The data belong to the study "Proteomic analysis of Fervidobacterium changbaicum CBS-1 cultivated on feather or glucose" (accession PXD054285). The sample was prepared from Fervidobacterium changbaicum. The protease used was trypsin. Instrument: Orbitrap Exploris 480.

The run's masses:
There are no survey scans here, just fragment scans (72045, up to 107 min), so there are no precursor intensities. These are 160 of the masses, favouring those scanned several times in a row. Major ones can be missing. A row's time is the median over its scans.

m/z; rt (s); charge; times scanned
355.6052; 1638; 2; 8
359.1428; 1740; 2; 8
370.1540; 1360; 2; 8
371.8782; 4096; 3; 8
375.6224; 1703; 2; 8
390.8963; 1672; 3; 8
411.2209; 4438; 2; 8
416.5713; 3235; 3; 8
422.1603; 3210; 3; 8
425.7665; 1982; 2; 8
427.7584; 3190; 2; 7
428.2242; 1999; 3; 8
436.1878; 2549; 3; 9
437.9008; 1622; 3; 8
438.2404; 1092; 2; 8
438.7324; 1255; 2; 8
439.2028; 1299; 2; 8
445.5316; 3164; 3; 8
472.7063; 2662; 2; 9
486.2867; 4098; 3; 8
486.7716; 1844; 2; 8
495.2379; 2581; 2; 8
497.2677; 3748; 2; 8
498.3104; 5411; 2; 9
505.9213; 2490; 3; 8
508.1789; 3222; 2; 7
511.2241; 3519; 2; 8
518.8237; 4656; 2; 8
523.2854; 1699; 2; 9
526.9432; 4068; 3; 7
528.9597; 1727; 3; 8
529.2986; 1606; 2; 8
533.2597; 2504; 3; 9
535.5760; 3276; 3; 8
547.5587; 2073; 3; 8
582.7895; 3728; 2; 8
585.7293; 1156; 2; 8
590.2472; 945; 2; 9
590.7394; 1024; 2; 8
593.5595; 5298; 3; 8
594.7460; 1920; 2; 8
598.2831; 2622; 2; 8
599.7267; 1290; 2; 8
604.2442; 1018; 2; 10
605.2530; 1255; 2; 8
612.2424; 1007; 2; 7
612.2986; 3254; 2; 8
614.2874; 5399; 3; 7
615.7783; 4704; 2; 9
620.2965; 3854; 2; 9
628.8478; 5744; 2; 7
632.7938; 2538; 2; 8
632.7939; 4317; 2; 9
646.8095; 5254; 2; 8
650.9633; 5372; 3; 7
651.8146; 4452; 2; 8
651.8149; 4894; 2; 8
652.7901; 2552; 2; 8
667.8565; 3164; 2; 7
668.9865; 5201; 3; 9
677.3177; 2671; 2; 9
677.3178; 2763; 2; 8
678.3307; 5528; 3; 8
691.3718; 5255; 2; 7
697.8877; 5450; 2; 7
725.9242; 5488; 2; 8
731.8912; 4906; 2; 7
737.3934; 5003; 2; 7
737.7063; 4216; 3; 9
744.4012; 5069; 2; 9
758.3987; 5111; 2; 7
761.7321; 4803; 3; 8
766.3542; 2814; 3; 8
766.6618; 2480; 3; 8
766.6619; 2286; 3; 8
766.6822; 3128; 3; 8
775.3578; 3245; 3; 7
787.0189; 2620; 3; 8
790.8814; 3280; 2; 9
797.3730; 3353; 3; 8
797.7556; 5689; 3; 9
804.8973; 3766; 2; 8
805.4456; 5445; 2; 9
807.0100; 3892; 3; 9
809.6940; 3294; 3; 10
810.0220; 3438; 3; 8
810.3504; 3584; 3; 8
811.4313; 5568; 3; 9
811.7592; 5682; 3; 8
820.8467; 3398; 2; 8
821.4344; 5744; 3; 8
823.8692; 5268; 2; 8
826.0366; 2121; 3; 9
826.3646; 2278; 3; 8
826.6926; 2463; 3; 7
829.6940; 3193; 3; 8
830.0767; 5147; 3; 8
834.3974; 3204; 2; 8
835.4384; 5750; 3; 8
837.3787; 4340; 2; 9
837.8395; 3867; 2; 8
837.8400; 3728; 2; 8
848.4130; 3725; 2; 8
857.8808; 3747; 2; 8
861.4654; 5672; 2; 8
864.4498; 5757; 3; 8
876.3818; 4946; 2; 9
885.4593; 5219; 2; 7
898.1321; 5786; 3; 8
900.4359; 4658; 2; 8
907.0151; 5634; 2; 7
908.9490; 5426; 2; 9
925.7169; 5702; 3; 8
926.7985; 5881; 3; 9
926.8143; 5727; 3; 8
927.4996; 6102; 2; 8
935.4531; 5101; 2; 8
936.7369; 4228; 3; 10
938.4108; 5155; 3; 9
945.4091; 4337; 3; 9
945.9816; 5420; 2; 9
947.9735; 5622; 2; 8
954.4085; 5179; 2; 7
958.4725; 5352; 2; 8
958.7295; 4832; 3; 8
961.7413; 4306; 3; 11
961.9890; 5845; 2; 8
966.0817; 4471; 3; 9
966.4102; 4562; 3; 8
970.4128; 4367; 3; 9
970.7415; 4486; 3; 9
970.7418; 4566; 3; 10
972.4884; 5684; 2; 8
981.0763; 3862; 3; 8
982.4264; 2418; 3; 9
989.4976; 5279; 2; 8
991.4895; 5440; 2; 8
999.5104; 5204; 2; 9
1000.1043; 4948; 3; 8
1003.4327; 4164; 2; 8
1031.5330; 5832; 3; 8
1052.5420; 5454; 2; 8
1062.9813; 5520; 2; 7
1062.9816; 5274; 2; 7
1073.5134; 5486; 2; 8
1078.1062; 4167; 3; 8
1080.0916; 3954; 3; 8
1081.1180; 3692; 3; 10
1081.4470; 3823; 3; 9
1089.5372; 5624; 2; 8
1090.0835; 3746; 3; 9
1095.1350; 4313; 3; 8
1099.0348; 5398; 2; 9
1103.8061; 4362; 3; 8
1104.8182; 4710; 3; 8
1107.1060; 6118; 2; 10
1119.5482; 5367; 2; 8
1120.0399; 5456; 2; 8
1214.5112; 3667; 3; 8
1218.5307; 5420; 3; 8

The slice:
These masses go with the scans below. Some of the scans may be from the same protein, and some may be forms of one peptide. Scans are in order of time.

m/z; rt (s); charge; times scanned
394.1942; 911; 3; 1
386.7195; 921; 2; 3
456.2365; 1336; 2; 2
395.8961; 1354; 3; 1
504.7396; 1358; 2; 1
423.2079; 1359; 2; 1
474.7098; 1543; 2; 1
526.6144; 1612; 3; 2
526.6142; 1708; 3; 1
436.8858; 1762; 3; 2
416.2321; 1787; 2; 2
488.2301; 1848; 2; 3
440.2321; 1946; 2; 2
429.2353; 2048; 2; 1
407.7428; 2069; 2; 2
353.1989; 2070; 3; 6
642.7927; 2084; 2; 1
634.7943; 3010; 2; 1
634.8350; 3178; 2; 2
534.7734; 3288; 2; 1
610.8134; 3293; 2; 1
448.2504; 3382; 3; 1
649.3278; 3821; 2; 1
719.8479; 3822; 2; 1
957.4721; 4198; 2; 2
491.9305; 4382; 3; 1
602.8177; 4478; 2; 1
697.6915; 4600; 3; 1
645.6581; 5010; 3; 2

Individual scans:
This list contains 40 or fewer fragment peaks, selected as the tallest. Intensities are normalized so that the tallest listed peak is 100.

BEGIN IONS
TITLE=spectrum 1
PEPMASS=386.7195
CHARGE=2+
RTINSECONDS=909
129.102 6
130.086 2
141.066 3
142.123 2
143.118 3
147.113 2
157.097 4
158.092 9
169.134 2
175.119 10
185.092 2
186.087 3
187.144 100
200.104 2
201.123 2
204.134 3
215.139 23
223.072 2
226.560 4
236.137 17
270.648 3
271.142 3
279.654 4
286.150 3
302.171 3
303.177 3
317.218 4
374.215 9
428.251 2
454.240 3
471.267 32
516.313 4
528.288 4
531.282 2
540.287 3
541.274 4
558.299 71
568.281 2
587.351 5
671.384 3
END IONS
Assignments:
- 158.092: a2
- 129.102: y1-H2O
- 587.351: y6
- 516.313: y5
- 317.218: y3
- 186.087: b2
- 204.134: y2
- 147.113: y1
- 428.251: y4-NH3
- 130.086: y1-NH3
Sequence: NAAAQLGK
ID confidence: 90%
Source protein: Probable butyrate kinase (buk, A0ABX5QPX2)

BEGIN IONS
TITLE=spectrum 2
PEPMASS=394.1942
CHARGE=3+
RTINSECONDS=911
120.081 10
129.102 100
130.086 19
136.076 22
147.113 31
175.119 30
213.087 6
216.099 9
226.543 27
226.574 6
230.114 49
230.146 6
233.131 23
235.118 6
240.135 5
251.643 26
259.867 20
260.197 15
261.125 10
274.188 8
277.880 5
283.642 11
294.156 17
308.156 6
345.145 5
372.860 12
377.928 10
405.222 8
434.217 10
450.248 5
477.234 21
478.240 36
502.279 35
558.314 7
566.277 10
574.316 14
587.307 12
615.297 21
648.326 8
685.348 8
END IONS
Assignments:
- 478.240: b4
- 502.279: y4-CH4SO
- 175.119: y1
- 251.643: y4-CH4SO^2+
- 136.076: Imm-Y
- 615.297: b5
- 372.860: precursor-CH4SO^3+
- 587.307: a5
- 283.642: y4^2+
- 566.277: y4
- 120.081: Imm-F
- 405.222: y3-CH4SO
- 235.118: y3^2+
- 308.156: b5^2+
- 450.248: a4
Sequence: RYTGHPM[Oxidation]FR
ID confidence: 95%
Source protein: Probable butyrate kinase (buk, A0ABX5QPX2)

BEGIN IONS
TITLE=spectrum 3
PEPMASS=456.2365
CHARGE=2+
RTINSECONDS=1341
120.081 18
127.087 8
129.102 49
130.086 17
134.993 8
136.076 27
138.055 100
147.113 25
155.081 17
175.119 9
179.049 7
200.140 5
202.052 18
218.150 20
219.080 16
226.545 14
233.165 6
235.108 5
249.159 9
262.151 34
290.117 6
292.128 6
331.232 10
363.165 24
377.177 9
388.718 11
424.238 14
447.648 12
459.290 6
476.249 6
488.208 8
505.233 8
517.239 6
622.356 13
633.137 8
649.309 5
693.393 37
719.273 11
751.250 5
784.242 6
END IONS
Assignments:
- 129.102: y1-H2O
- 693.393: y6
- 136.076: Imm-Y
- 147.113: y1
- 363.165: int(AYQ)
- 218.150: y2
- 155.081: b2-CH4SO
- 130.086: y1-NH3
- 219.080: b2
- 424.238: precursor-CH4SO^2+
- 622.356: y5
- 331.232: y3
- 517.239: b5-CH4SO
- 476.249: int(AYQI)
- 290.117: b3
- 459.290: y4
- 200.140: y2-H2O
Sequence: AM[Oxidation]AYQIAK
ID confidence: 99%
Source protein: Probable butyrate kinase (buk, A0ABX5QPX2)

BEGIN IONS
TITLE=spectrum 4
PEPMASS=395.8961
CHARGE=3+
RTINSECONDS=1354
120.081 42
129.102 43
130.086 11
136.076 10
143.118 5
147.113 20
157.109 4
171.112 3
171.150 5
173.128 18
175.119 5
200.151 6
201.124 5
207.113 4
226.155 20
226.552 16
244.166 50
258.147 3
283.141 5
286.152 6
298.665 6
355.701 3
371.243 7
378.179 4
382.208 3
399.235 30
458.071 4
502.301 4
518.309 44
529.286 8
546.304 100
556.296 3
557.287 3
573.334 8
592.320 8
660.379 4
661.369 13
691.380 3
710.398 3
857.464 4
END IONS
Assignments:
- 129.102: y1-H2O
- 120.081: Imm-F
- 399.235: b7^2+
- 147.113: y1
- 130.086: y1-NH3
- 529.286: y9^2+
- 573.334: y5
- 298.665: b5-NH3^2+
- 502.301: y4
- 857.464: y7
- 258.147: y2-NH3
- 355.701: y6^2+
- 710.398: y6
Sequence: KSIFHALNQK
ID confidence: 99%
Source protein: Probable butyrate kinase (buk, A0ABX5QPX2)

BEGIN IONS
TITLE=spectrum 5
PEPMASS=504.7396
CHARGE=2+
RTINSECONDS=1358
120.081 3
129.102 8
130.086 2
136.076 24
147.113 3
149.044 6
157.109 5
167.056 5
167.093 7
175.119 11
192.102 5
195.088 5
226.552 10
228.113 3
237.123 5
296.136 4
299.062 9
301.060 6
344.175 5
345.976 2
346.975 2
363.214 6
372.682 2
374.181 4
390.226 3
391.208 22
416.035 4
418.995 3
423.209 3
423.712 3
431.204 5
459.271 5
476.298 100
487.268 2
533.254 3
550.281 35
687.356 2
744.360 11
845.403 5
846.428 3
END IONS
Assignments:
- 550.281: y4
- 136.076: Imm-Y
- 175.119: y1
- 744.360: y6
- 845.403: y7
- 344.175: y5^2+
- 157.109: y1-H2O
- 237.123: a2
- 296.136: int(TGH)
- 533.254: y4-NH3
- 120.081: Imm-F
- 423.209: y7^2+
- 372.682: y6^2+
Sequence: YTGHPMFR
ID confidence: 99%
Source protein: Probable butyrate kinase (buk, A0ABX5QPX2)

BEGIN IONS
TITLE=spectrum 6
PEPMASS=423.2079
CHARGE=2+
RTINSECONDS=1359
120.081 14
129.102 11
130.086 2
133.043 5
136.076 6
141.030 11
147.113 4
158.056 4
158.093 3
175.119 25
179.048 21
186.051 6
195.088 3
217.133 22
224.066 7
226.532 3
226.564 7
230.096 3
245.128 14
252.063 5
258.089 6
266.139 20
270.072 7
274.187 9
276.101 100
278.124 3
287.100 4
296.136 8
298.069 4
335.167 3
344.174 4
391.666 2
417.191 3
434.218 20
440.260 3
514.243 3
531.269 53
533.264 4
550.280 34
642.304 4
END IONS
Compared with scan 5, this peptide measures about 163.06 Da lighter. The peaks in common include scan 5's y1, y4 and y5^2+.
Assignments:
- 550.280: y4
- 175.119: y1
- 120.081: Imm-F
- 296.136: b3
- 344.174: y5^2+
- 533.264: y4-NH3
- 158.093: y1-NH3
- 278.124: b3-H2O
Sequence: TGHPMFR
ID confidence: 85%
Source protein: Probable butyrate kinase (buk, A0ABX5QPX2)

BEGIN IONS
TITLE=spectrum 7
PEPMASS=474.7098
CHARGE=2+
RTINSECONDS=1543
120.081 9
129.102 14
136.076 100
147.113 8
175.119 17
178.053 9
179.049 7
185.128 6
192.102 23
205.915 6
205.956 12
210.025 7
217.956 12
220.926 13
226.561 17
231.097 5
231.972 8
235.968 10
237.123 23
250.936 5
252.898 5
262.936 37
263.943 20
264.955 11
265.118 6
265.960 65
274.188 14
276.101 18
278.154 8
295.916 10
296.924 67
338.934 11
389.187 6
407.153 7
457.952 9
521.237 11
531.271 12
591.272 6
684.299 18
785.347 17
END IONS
Assignments:
- 136.076: Imm-Y
- 237.123: a2
- 684.299: y5
- 785.347: y6
- 129.102: y1-H2O
- 521.237: y4
- 147.113: y1
- 278.154: y2
- 407.153: int(YDQ)
- 389.187: y3-NH3
- 265.118: b2
Sequence: YTYDQMK
ID confidence: 90%
Source protein: Probable butyrate kinase (buk, A0ABX5QPX2)

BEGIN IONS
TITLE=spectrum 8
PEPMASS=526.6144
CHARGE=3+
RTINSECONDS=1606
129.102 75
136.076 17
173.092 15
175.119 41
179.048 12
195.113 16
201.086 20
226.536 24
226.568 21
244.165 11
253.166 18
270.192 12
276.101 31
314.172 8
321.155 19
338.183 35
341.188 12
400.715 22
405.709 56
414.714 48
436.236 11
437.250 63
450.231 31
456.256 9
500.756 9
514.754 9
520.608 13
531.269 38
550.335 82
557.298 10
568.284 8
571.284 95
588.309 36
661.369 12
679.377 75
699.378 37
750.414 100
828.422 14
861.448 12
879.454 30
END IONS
Assignments:
- 750.414: y6
- 571.284: b5
- 550.335: y4
- 679.377: y5
- 437.250: y3
- 405.709: b7-H2O^2+
- 414.714: b7^2+
- 175.119: y1
- 699.378: b6
- 338.183: y2
- 450.231: b8^2+
- 879.454: y7
- 201.086: int(EA)
- 321.155: y2-NH3
- 253.166: b2-NH3
- 136.076: Imm-Y
- 173.092: int(EA-CO)
- 828.422: b7
- 520.608: precursor-H2O^3+
- 270.192: b2
- 861.448: y7-H2O
- 341.188: b6-H2O^2+
- 661.369: y5-H2O
- 514.754: b9^2+
- 456.256: b4
- 314.172: int(AEL)
Sequence: IREGDKEAELVYR
ID confidence: 99%
Source protein: Probable butyrate kinase (buk, A0ABX5QPX2)

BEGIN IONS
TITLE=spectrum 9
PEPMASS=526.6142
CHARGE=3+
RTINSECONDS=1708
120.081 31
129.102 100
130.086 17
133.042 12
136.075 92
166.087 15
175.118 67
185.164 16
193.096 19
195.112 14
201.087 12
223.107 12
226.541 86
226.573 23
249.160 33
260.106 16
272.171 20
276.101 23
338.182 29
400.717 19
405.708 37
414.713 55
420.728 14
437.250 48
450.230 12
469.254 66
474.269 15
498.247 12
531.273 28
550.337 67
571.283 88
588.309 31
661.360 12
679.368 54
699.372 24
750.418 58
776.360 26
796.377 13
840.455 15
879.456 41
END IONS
The same precursor as scan 8, but 2 min later. The peaks in common include that scan's b8^2+, y1, y2, y3, y4, y5, y6 and y7.
Assignments:
- 136.075: Imm-Y
- 571.283: b5
- 175.118: y1
- 550.337: y4
- 750.418: y6
- 414.713: b7^2+
- 679.368: y5
- 437.250: y3
- 879.456: y7
- 405.708: b7-H2O^2+
- 338.182: y2
- 699.372: b6
- 201.087: int(EA)
- 450.230: b8^2+
- 661.360: y5-H2O
Sequence: IREGDKEAELVYR
ID confidence: 99%
Source protein: Probable butyrate kinase (buk, A0ABX5QPX2)

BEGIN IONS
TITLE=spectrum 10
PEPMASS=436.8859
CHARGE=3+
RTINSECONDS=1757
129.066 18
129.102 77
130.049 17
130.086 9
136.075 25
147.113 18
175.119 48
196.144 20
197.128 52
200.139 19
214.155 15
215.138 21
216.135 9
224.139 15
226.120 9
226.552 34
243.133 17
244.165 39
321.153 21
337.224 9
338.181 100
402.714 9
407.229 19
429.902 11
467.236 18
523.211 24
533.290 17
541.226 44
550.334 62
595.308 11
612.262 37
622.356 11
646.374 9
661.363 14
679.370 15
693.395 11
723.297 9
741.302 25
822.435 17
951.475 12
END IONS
Against scan 9, this peptide measures about 269.18 Da lighter. Shared peaks include scan 9's y1, y2, y4 and y5.
Assignments:
- 338.181: y2
- 550.334: y4
- 175.119: y1
- 541.226: b5-H2O
- 612.262: b6-H2O
- 741.302: b7-H2O
- 136.075: Imm-Y
- 215.138: int(EL-CO)
- 321.153: y2-NH3
- 243.133: int(EL)
- 679.370: y5
- 661.363: y5-H2O
Sequence: EGDKEAELVYR
ID confidence: 90%
Source protein: Probable butyrate kinase (buk, A0ABX5QPX2)
Likely co-fragmented peptide: QIIEEASKYPK, 3+, precursor 435.91. Ions: y1 147.113, y2 244.165, y3 407.229, y5 622.356, y6 693.395, y7 822.435, y8 951.475

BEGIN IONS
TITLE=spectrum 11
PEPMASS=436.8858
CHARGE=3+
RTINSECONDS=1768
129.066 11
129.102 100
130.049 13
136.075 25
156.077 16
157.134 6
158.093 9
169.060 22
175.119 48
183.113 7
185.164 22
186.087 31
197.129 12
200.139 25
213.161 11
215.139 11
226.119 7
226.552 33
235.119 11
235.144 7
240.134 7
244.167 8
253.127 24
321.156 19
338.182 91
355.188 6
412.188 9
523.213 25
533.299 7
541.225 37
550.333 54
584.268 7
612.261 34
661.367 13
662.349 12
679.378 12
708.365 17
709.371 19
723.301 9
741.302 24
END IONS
Same precursor as scan 10 and at about the same time. Shared peaks include that scan's y1, y2, y4 and y5.
Assignments:
- 338.182: y2
- 550.333: y4
- 175.119: y1
- 541.225: b5-H2O
- 612.261: b6-H2O
- 136.075: Imm-Y
- 741.302: b7-H2O
- 185.164: int(LV-CO)
- 169.060: b2-H2O
- 321.156: y2-NH3
- 661.367: y5-H2O
- 679.378: y5
- 662.349: y5-NH3
- 213.161: int(LV)
- 412.188: b4-H2O
- 158.093: y1-NH3
- 533.299: y4-NH3
Sequence: EGDKEAELVYR
ID confidence: 90%
Source protein: Probable butyrate kinase (buk, A0ABX5QPX2)

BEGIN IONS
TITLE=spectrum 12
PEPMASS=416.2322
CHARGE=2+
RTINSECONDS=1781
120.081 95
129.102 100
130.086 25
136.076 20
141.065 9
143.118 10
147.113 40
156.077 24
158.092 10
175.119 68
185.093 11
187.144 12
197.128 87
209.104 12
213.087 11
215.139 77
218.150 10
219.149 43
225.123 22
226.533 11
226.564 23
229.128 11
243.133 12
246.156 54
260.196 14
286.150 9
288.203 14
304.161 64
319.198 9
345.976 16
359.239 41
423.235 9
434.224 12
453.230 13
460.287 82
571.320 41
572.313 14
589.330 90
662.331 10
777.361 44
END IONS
Assignments:
- 589.330: y5
- 460.287: y4
- 215.139: a2
- 175.119: y1
- 246.156: y2
- 571.320: y5-H2O
- 359.239: y3
- 225.123: b2-H2O
- 243.133: b2
- 229.128: y2-NH3
- 158.092: y1-NH3
Sequence: ELETLAR
ID confidence: 99%
Source protein: Probable butyrate kinase (buk, A0ABX5QPX2)

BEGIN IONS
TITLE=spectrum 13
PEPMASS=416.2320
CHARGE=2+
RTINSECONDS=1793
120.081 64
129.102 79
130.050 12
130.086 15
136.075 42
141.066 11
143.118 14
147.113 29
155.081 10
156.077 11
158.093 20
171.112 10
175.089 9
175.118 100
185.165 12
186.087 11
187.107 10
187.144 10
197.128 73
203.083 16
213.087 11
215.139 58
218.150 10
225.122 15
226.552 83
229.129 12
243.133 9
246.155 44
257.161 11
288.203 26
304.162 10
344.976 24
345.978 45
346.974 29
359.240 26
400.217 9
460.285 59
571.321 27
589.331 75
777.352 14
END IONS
The same precursor as scan 12 and at about the same time. The peaks in common include scan 12's b2, y1, y2, y3, y4 and y5.
Assignments:
- 175.118: y1
- 589.331: y5
- 460.285: y4
- 215.139: a2
- 246.155: y2
- 571.321: y5-H2O
- 359.240: y3
- 158.093: y1-NH3
- 225.122: b2-H2O
- 229.129: y2-NH3
- 243.133: b2
Sequence: ELETLAR
ID confidence: 99%
Source protein: Probable butyrate kinase (buk, A0ABX5QPX2)

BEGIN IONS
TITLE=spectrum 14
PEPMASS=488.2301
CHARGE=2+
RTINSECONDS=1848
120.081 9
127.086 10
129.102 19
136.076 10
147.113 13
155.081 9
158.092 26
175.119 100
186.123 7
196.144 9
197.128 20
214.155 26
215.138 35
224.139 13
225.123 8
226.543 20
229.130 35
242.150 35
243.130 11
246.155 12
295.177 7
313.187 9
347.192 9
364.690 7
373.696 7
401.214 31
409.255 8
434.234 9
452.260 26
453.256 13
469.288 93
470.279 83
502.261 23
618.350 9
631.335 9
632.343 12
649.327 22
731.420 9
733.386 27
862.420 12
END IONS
Assignments:
- 175.119: y1
- 401.214: y3
- 158.092: y1-NH3
- 502.261: y4
- 649.327: y5
- 120.081: Imm-F
- 373.696: y6^2+
- 364.690: y6-H2O^2+
Sequence: GDGPFTPER
ID confidence: 99%
Source protein: Probable butyrate kinase (buk, A0ABX5QPX2)

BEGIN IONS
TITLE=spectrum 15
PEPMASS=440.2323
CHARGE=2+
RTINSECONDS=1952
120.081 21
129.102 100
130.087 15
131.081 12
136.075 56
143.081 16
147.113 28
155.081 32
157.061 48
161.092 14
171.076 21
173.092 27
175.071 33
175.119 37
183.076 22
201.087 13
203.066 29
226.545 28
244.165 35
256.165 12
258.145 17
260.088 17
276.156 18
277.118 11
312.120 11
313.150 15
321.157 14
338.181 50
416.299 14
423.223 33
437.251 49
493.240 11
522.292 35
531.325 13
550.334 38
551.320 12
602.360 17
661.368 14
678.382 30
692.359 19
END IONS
Against scan 11, this peptide measures about 429.19 Da lighter. Recurring here: scan 11's y1, y2 and y4.
Assignments:
- 136.075: Imm-Y
- 338.181: y2
- 437.251: y3
- 550.334: y4
- 175.119: y1
- 173.092: a2
- 183.076: b2-H2O
- 661.368: y5-H2O
- 321.157: y2-NH3
- 201.087: b2
- 312.120: b3-H2O
Sequence: EAELVYR
ID confidence: 99%
Source protein: Probable butyrate kinase (buk, A0ABX5QPX2)
Likely co-fragmented peptide: SDGVVFEK, 2+, precursor 440.72. Ions: y1 147.113, b2 203.066, b3 260.088, y2 276.156, y3 423.223, y4 522.292, y6 678.382

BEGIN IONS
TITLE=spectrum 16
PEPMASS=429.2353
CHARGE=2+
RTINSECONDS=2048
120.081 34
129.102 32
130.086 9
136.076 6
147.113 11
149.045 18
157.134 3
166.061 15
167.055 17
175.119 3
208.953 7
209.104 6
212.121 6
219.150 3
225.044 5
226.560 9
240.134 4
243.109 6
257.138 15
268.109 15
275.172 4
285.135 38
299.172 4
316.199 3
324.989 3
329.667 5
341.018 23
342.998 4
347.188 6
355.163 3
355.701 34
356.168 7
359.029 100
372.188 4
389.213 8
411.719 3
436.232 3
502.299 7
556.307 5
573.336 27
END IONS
Compared with scan 4, the neutral mass is about 328.21 Da lighter. Shared peaks include that scan's y1, y4, y5 and y6^2+.
Assignments:
- 285.135: b2
- 355.701: y6^2+
- 120.081: Imm-F
- 129.102: y1-H2O
- 573.336: y5
- 257.138: a2
- 147.113: y1
- 130.086: y1-NH3
- 389.213: y3
- 356.168: b3
- 502.299: y4
- 347.188: y6-NH3^2+
- 209.104: int(HA)
- 243.109: int(NQ)
- 556.307: y5-NH3
- 372.188: y3-NH3
- 275.172: y2
- 299.172: int(ALN)
- 436.232: int(HALN)
Sequence: FHALNQK
ID confidence: 99%
Source protein: Probable butyrate kinase (buk, A0ABX5QPX2)

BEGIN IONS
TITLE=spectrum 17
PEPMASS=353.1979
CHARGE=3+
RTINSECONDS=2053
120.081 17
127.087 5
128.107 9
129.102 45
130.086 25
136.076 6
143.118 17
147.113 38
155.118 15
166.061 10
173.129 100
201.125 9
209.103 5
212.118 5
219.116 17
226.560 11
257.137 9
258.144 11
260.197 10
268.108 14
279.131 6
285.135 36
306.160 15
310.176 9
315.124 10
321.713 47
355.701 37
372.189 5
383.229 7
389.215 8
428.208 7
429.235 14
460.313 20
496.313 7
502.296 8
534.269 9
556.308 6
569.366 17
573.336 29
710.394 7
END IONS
Relative to scan 4, this peptide measures about 128.09 Da lighter. Shared peaks include scan 4's y1, y4, y5, y6 and y6^2+.
Assignments:
- 173.129: a2
- 129.102: y1-H2O
- 147.113: y1
- 355.701: y6^2+
- 285.135: int(FH)
- 573.336: y5
- 130.086: y1-NH3
- 120.081: Imm-F
- 429.235: y7^2+
- 258.144: y2-NH3
- 201.125: b2
- 502.296: y4
- 389.215: y3
- 710.394: y6
- 556.308: y5-NH3
- 209.103: int(HA)
- 372.189: y3-NH3
Sequence: SIFHALNQK
ID confidence: 99%
Source protein: Probable butyrate kinase (buk, A0ABX5QPX2)

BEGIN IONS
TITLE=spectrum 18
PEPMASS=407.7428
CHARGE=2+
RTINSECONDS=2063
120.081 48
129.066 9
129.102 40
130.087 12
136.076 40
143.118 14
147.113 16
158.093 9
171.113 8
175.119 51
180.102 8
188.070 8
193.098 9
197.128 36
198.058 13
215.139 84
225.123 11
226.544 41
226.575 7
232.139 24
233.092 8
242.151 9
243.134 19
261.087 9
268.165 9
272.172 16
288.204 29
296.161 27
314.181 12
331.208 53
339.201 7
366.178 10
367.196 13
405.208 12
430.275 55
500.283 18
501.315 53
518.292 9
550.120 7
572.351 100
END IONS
Assignments:
- 572.351: y6
- 215.139: a2
- 430.275: y4
- 331.208: y3
- 501.315: y5
- 175.119: y1
- 296.161: b3-H2O
- 232.139: y2
- 243.134: b2
- 143.118: int(AV-CO)
- 367.196: b4-H2O
- 314.181: y3-NH3
- 225.123: b2-H2O
- 242.151: int(AAV)
- 158.093: y1-NH3
- 171.113: int(AV)
Sequence: ELAAVVGR
ID confidence: 99%
Source protein: Probable butyrate kinase (buk, A0ABX5QPX2)

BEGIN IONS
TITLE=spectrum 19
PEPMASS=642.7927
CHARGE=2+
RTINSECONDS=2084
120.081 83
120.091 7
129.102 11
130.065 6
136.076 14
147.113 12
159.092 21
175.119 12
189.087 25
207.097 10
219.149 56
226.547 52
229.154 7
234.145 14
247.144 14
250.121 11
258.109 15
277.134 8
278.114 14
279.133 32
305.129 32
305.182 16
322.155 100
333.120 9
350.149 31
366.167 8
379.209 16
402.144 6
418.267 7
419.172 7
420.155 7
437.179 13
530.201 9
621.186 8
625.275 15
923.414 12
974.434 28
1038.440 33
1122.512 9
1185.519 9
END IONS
Assignments:
- 120.081: Imm-F
- 219.149: a2
- 1038.440: y9
- 305.182: y3
- 247.144: b2
- 234.145: y2
- 923.414: y8
- 147.113: y1
- 129.102: y1-H2O
- 1185.519: y10
- 418.267: y4
Sequence: VFDDENM[Oxidation]IASK
ID confidence: 99%
Source protein: Probable butyrate kinase (buk, A0ABX5QPX2)

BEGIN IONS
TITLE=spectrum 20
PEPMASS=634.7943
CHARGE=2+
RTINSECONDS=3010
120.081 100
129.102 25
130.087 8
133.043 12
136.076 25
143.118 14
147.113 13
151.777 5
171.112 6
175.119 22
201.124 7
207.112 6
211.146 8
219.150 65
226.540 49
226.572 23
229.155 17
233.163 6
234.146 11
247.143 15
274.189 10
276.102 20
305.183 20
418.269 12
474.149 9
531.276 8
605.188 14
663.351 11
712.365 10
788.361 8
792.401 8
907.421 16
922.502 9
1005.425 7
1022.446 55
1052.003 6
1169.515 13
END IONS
Against scan 19, the neutral mass is about 16.00 Da lighter. Shared peaks include that scan's b2, y1, y2, y3 and y4. Shifted by that mass: that scan's y8 to 907.421, y9 to 1022.446, y10 to 1169.515.
Assignments:
- 120.081: Imm-F
- 219.150: a2
- 1022.446: y9
- 129.102: y1-H2O
- 305.183: y3
- 907.421: y8
- 247.143: b2
- 147.113: y1
- 1169.515: y10
- 418.269: y4
- 663.351: y6
- 234.146: y2
- 474.149: int(DDEN)
- 130.087: y1-NH3
- 792.401: y7
- 1005.425: y9-NH3
Sequence: VFDDENMIASK
ID confidence: 99%
Source protein: Probable butyrate kinase (buk, A0ABX5QPX2)

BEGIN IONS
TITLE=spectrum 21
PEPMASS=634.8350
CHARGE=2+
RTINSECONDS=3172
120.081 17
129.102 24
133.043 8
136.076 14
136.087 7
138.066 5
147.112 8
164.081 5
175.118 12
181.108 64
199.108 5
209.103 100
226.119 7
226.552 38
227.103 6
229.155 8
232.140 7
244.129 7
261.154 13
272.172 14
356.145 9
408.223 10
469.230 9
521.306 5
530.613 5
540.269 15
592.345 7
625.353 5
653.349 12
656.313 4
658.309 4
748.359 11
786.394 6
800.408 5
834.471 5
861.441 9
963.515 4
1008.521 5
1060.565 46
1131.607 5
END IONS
Assignments:
- 209.103: b2
- 181.108: a2
- 1060.565: y9
- 129.102: y1-H2O
- 120.081: Imm-F
- 540.269: int(PEELA)
- 261.154: y2
- 653.349: int(PEELAL)
- 748.359: b7
- 408.223: y3
- 861.441: b8
- 469.230: int(PEEL)
- 356.145: int(PEE)
- 147.112: y1
- 244.129: y2-NH3
- 592.345: y5
- 227.103: int(PE)
- 1131.607: y10
- 521.306: y4
- 1008.521: b9
- 199.108: int(PE-CO)
- 834.471: y7
- 963.515: y8
Sequence: HAPEELALFNK
ID confidence: 99%
Source protein: Probable butyrate kinase (buk, A0ABX5QPX2)

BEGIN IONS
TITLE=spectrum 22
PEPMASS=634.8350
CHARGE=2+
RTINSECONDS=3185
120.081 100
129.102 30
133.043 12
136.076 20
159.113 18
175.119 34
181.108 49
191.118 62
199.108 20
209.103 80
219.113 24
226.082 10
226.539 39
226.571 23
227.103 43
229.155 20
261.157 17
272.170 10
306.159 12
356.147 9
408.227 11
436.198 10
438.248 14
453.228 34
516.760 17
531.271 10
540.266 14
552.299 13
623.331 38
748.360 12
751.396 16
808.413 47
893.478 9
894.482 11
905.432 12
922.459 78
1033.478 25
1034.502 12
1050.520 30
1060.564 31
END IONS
Same precursor as scan 21 and at about the same time. Shared peaks include scan 21's b2, b7, y2, y3 and y9.
Assignments:
- 120.081: Imm-F
- 209.103: b2
- 181.108: a2
- 1060.564: y9
- 129.102: y1-H2O
- 261.157: y2
- 540.266: int(PEELA)
- 748.360: b7
- 306.159: b3
- 408.227: y3
- 356.147: int(PEE)
Sequence: HAPEELALFNK
ID confidence: 99%
Source protein: Probable butyrate kinase (buk, A0ABX5QPX2)

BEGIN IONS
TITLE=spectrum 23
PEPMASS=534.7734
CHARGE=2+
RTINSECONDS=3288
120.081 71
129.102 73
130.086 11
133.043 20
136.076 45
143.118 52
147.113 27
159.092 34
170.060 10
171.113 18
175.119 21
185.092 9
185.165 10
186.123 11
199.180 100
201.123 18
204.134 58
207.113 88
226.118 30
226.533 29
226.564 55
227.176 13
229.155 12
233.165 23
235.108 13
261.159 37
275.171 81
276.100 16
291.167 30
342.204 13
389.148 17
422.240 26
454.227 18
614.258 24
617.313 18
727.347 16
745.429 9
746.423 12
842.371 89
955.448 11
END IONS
Assignments:
- 199.180: a2
- 842.371: y7
- 129.102: y1-H2O
- 204.134: y2
- 136.076: Imm-Y
- 291.167: y3
- 147.113: y1
- 614.258: y5
- 133.043: Imm-C(cam)
- 454.227: y4
- 389.148: int(DLC[Carbamidomethyl])
- 727.347: y6
- 227.176: b2
- 342.204: b3
- 955.448: y8
- 186.123: y2-H2O
- 130.086: y1-NH3
Sequence: LIDLC[Carbamidomethyl]YSGK
ID confidence: 99%
Source protein: Probable butyrate kinase (buk, A0ABX5QPX2)

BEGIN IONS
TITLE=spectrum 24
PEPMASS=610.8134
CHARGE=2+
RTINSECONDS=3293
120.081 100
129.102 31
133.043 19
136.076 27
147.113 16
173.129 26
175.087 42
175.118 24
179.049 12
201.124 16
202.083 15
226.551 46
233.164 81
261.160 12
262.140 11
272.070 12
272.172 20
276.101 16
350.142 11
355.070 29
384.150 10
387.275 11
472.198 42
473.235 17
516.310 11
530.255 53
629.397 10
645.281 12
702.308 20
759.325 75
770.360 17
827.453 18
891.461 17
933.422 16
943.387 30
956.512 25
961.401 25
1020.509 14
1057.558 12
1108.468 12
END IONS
Assignments:
- 173.129: a2
- 175.118: y1
- 770.360: b7-CH4SO
- 891.461: y7
- 933.422: b8
- 201.124: b2
- 1020.509: y8
- 1057.558: y9-CH4SO
- 516.310: y4
- 387.275: y3
- 629.397: y5
Sequence: VTEDM[Oxidation]LEVLR
ID confidence: 90%
Source protein: Probable butyrate kinase (buk, A0ABX5QPX2)

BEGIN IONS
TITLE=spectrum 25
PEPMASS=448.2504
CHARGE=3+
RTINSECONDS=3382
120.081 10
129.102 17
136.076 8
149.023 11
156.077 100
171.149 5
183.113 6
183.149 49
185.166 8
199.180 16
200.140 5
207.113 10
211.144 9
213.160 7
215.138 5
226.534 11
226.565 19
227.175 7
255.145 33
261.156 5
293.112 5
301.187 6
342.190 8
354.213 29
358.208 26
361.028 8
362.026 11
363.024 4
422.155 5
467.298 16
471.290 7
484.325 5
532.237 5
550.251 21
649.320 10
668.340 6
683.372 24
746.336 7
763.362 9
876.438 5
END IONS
Assignments:
- 156.077: y1
- 255.145: y2
- 354.213: y3
- 550.251: b4
- 467.298: y4
- 199.180: int(LI-CO)
- 649.320: b5
- 763.362: b6
- 185.166: int(IV-CO)
- 136.076: Imm-Y
- 746.336: b6-NH3
- 213.160: int(IV)
- 227.175: int(LI)
- 876.438: b7
- 422.155: int(YEE)
- 293.112: int(YE)
- 532.237: b4-H2O
Sequence: KYEEVNLIVVH
ID confidence: 99%
Source protein: Probable butyrate kinase (buk, A0ABX5QPX2)

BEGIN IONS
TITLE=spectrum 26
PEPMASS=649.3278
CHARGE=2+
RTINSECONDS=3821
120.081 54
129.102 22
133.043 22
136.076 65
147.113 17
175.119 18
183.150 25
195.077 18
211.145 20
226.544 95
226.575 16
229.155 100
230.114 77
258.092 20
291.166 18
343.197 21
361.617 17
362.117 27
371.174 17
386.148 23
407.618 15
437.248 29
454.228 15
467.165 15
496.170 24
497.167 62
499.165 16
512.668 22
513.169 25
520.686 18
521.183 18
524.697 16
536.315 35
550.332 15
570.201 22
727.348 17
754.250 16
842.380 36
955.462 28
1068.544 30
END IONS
Compared with scan 23, the neutral mass is about 229.11 Da heavier. Recurring here: that scan's y1, y3, y4, y6, y7 and y8.
Assignments:
- 230.114: b2
- 136.076: Imm-Y
- 842.380: y7
- 1068.544: y9
- 955.462: y8
- 129.102: y1-H2O
- 133.043: Imm-C(cam)
- 343.197: b3
- 291.166: y3
- 727.348: y6
- 147.113: y1
- 454.228: y4
Sequence: TQLIDLC[Carbamidomethyl]YSGK
ID confidence: 99%
Source protein: Probable butyrate kinase (buk, A0ABX5QPX2)

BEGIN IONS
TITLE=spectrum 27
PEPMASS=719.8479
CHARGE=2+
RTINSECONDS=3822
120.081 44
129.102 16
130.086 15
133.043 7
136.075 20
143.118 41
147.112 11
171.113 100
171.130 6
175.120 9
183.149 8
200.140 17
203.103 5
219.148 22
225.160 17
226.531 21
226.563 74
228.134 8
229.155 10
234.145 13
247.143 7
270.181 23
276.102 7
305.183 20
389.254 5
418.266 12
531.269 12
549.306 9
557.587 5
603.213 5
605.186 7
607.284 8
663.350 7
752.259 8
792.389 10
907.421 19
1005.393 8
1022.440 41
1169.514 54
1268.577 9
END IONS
Against scan 20, the neutral mass is about 170.11 Da heavier. Shared peaks include scan 20's y2, y3, y4, y6, y7, y8, y9 and y10.
Assignments:
- 171.113: b2
- 1169.514: y10
- 120.081: Imm-F
- 1022.440: y9
- 143.118: a2
- 270.181: b3
- 219.148: int(VF-CO)
- 305.183: y3
- 907.421: y8
- 129.102: y1-H2O
- 130.086: y1-NH3
- 234.145: y2
- 418.266: y4
- 147.112: y1
- 792.389: y7
- 1268.577: y11
- 549.306: y5
- 247.143: int(VF)
- 663.350: y6
Sequence: VAVFDDENMIASK
ID confidence: 99%
Source protein: Probable butyrate kinase (buk, A0ABX5QPX2)

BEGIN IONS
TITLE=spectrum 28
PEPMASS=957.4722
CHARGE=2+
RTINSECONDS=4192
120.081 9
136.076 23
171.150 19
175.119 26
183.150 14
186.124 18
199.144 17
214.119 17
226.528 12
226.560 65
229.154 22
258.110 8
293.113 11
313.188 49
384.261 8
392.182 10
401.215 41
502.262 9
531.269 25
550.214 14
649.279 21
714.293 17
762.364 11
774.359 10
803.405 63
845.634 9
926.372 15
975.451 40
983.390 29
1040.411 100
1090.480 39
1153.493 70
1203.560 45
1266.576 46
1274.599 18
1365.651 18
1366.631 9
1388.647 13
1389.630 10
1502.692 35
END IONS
Relative to scan 14, the neutral mass is about 938.48 Da heavier. Shared peaks include scan 14's y1, y3 and y4.
Assignments:
- 803.405: y7
- 313.188: b3
- 1203.560: y11
- 401.215: y3
- 975.451: y9
- 1090.480: y10
- 1502.692: y14
- 175.119: y1
- 171.150: a2
- 186.124: int(VN-CO)
- 1274.599: y12
- 214.119: int(VN)
- 199.144: b2
- 1388.647: y13
- 502.262: y4
- 120.081: Imm-F
Sequence: VVNVNNALDGDGPFTPER
ID confidence: 99%
Source protein: Probable butyrate kinase (buk, A0ABX5QPX2)

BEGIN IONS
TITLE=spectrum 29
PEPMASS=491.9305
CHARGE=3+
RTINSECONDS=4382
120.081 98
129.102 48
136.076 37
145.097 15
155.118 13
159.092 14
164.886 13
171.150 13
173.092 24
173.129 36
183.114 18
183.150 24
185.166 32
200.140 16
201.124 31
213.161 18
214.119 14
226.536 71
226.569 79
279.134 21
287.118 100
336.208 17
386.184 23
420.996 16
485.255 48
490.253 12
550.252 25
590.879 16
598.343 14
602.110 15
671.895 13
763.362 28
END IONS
Compared with scan 25, this peptide measures about 131.04 Da heavier. Shared peaks include that scan's b4 and b6. Moved by the same mass: scan 25's y1 to 287.118 (y2 here), y2 to 386.184 (y3 here), y3 to 485.255 (y4 here), y4 to 598.343 (y5 here).
Assignments:
- 287.118: y2
- 485.255: y4
- 136.076: Imm-Y
- 763.362: b6
- 550.252: b4
- 386.184: y3
- 598.343: y5
Sequence: KYEEVNLIVVHM
ID confidence: 99%
Source protein: Probable butyrate kinase (buk, A0ABX5QPX2)

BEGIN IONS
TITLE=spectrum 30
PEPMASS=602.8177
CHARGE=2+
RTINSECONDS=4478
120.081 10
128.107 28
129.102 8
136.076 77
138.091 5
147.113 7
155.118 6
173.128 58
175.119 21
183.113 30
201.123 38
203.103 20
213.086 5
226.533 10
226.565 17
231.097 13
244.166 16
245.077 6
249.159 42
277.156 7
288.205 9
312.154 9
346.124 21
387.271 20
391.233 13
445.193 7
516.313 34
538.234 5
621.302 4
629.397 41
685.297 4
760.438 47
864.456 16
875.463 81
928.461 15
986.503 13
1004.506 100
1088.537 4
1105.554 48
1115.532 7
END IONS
Compared with scan 24, the neutral mass is about 15.99 Da lighter. Recurring here: that scan's b2, y1, y3, y4 and y5. Shifted by that mass: that scan's y7 to 875.463, y8 to 1004.506.
Assignments:
- 1004.506: y8
- 875.463: y7
- 173.128: a2
- 1105.554: y9
- 760.438: y6
- 629.397: y5
- 201.123: b2
- 516.313: y4
- 183.113: b2-H2O
- 175.119: y1
- 346.124: int(TED)
- 387.271: y3
- 203.103: int(TE-CO)
- 986.503: y8-H2O
- 231.097: int(TE)
- 288.205: y2
- 312.154: b3-H2O
- 445.193: b4
- 245.077: int(ED)
- 213.086: int(TE-H2O)
- 1088.537: y9-NH3
Sequence: VTEDMLEVLR
ID confidence: 99%
Source protein: Probable butyrate kinase (buk, A0ABX5QPX2)

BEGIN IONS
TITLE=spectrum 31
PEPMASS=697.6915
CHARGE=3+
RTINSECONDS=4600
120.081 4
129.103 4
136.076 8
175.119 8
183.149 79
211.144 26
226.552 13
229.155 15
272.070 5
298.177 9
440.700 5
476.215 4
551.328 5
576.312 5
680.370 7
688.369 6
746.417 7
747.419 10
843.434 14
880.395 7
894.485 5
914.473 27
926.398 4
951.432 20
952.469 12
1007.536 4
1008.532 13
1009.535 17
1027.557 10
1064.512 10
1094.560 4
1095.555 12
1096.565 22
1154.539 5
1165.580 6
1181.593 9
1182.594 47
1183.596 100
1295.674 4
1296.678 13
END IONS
Assignments:
- 914.473: y7
- 951.432: b10
- 1009.535: y8-H2O
- 843.434: y6
- 1027.557: y8
- 1064.512: b11
- 136.076: Imm-Y
- 175.119: y1
- 880.395: b9
- 680.370: y5
- 440.700: b9^2+
- 551.328: y4
- 120.081: Imm-F
- 476.215: b10^2+
Sequence: NGEHASNLGALIAYEFTKR
ID confidence: 85%
Source protein: Probable butyrate kinase (buk, A0ABX5QPX2)

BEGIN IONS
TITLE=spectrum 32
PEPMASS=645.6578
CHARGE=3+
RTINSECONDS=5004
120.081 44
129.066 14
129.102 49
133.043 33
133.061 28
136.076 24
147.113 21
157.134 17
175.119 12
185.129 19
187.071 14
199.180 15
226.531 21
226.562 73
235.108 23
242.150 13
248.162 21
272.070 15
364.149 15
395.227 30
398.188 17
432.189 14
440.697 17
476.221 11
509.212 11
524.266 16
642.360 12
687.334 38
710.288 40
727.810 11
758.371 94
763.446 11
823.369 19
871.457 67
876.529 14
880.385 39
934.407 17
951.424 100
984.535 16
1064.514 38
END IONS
Relative to scan 31, this peptide measures about 156.10 Da lighter. Recurring here: that scan's b9, b9^2+, b10, b10^2+ and b11. Shifted by that mass: scan 31's y4 to 395.227 (y3 here), y5 to 524.266 (y4 here), y6 to 687.334 (y5 here), y7 to 758.371 (y6 here), y8 to 871.457 (y7 here).
Assignments:
- 951.424: b10
- 758.371: y6
- 871.457: y7
- 129.102: y1-H2O
- 120.081: Imm-F
- 710.288: b7
- 880.385: b9
- 1064.514: b11
- 687.334: y5
- 395.227: y3
- 136.076: Imm-Y
- 235.108: int(AY)
- 147.113: y1
- 248.162: y2
- 823.369: b8
- 185.129: int(AL)
- 157.134: int(AL-CO)
- 440.697: b9^2+
- 934.407: b10-NH3
- 984.535: y8
- 524.266: y4
- 364.149: int(AYE)
- 432.189: b9-NH3^2+
- 187.071: int(GE)
- 129.066: int(GA)
- 242.150: int(LGA)
- 509.212: b5
- 476.221: b10^2+
Sequence: NGEHASNLGALIAYEFTK
ID confidence: 99%
Source protein: Probable butyrate kinase (buk, A0ABX5QPX2)

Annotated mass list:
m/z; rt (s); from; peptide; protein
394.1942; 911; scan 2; RYTGHPM[Oxidation]FR; buk
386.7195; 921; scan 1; NAAAQLGK; buk
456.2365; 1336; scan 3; AM[Oxidation]AYQIAK; buk
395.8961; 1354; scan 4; KSIFHALNQK; buk
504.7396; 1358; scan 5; YTGHPMFR; buk
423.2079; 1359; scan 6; TGHPMFR; buk
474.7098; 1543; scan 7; YTYDQMK; buk
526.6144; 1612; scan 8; IREGDKEAELVYR; buk
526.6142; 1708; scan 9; IREGDKEAELVYR; buk
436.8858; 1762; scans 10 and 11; EGDKEAELVYR; buk
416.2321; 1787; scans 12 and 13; ELETLAR; buk
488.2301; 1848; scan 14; GDGPFTPER; buk
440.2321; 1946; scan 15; EAELVYR; buk
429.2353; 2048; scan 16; FHALNQK; buk
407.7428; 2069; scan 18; ELAAVVGR; buk
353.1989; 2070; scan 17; SIFHALNQK; buk
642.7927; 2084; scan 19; VFDDENM[Oxidation]IASK; buk
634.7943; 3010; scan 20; VFDDENMIASK; buk
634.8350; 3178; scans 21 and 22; HAPEELALFNK; buk
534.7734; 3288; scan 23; LIDLC[Carbamidomethyl]YSGK; buk
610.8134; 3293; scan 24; VTEDM[Oxidation]LEVLR; buk
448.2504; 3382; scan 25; KYEEVNLIVVH; buk
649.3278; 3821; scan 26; TQLIDLC[Carbamidomethyl]YSGK; buk
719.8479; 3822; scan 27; VAVFDDENMIASK; buk
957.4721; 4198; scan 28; VVNVNNALDGDGPFTPER; buk
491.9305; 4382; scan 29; KYEEVNLIVVHM; buk
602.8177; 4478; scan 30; VTEDMLEVLR; buk
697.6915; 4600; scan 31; NGEHASNLGALIAYEFTKR; buk
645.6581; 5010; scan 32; NGEHASNLGALIAYEFTK; buk

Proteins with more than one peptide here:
- Scans 1, 2, 3, 4, 5, 6, 7, 8, 9, 10, 11, 12, 13, 14, 15, 16, 17, 18, 19, 20, 21, 22, 23, 24, 25, 26, 27, 28, 29, 30, 31 and 32: 26 peptides of Probable butyrate kinase (buk, A0ABX5QPX2). These scans cover residues 15-27, 31-41, 66-73, 87-96, 100-118, 133-147, 149-158, 163-182, 196-213, 220-237 and 262-282 of its 361 residues.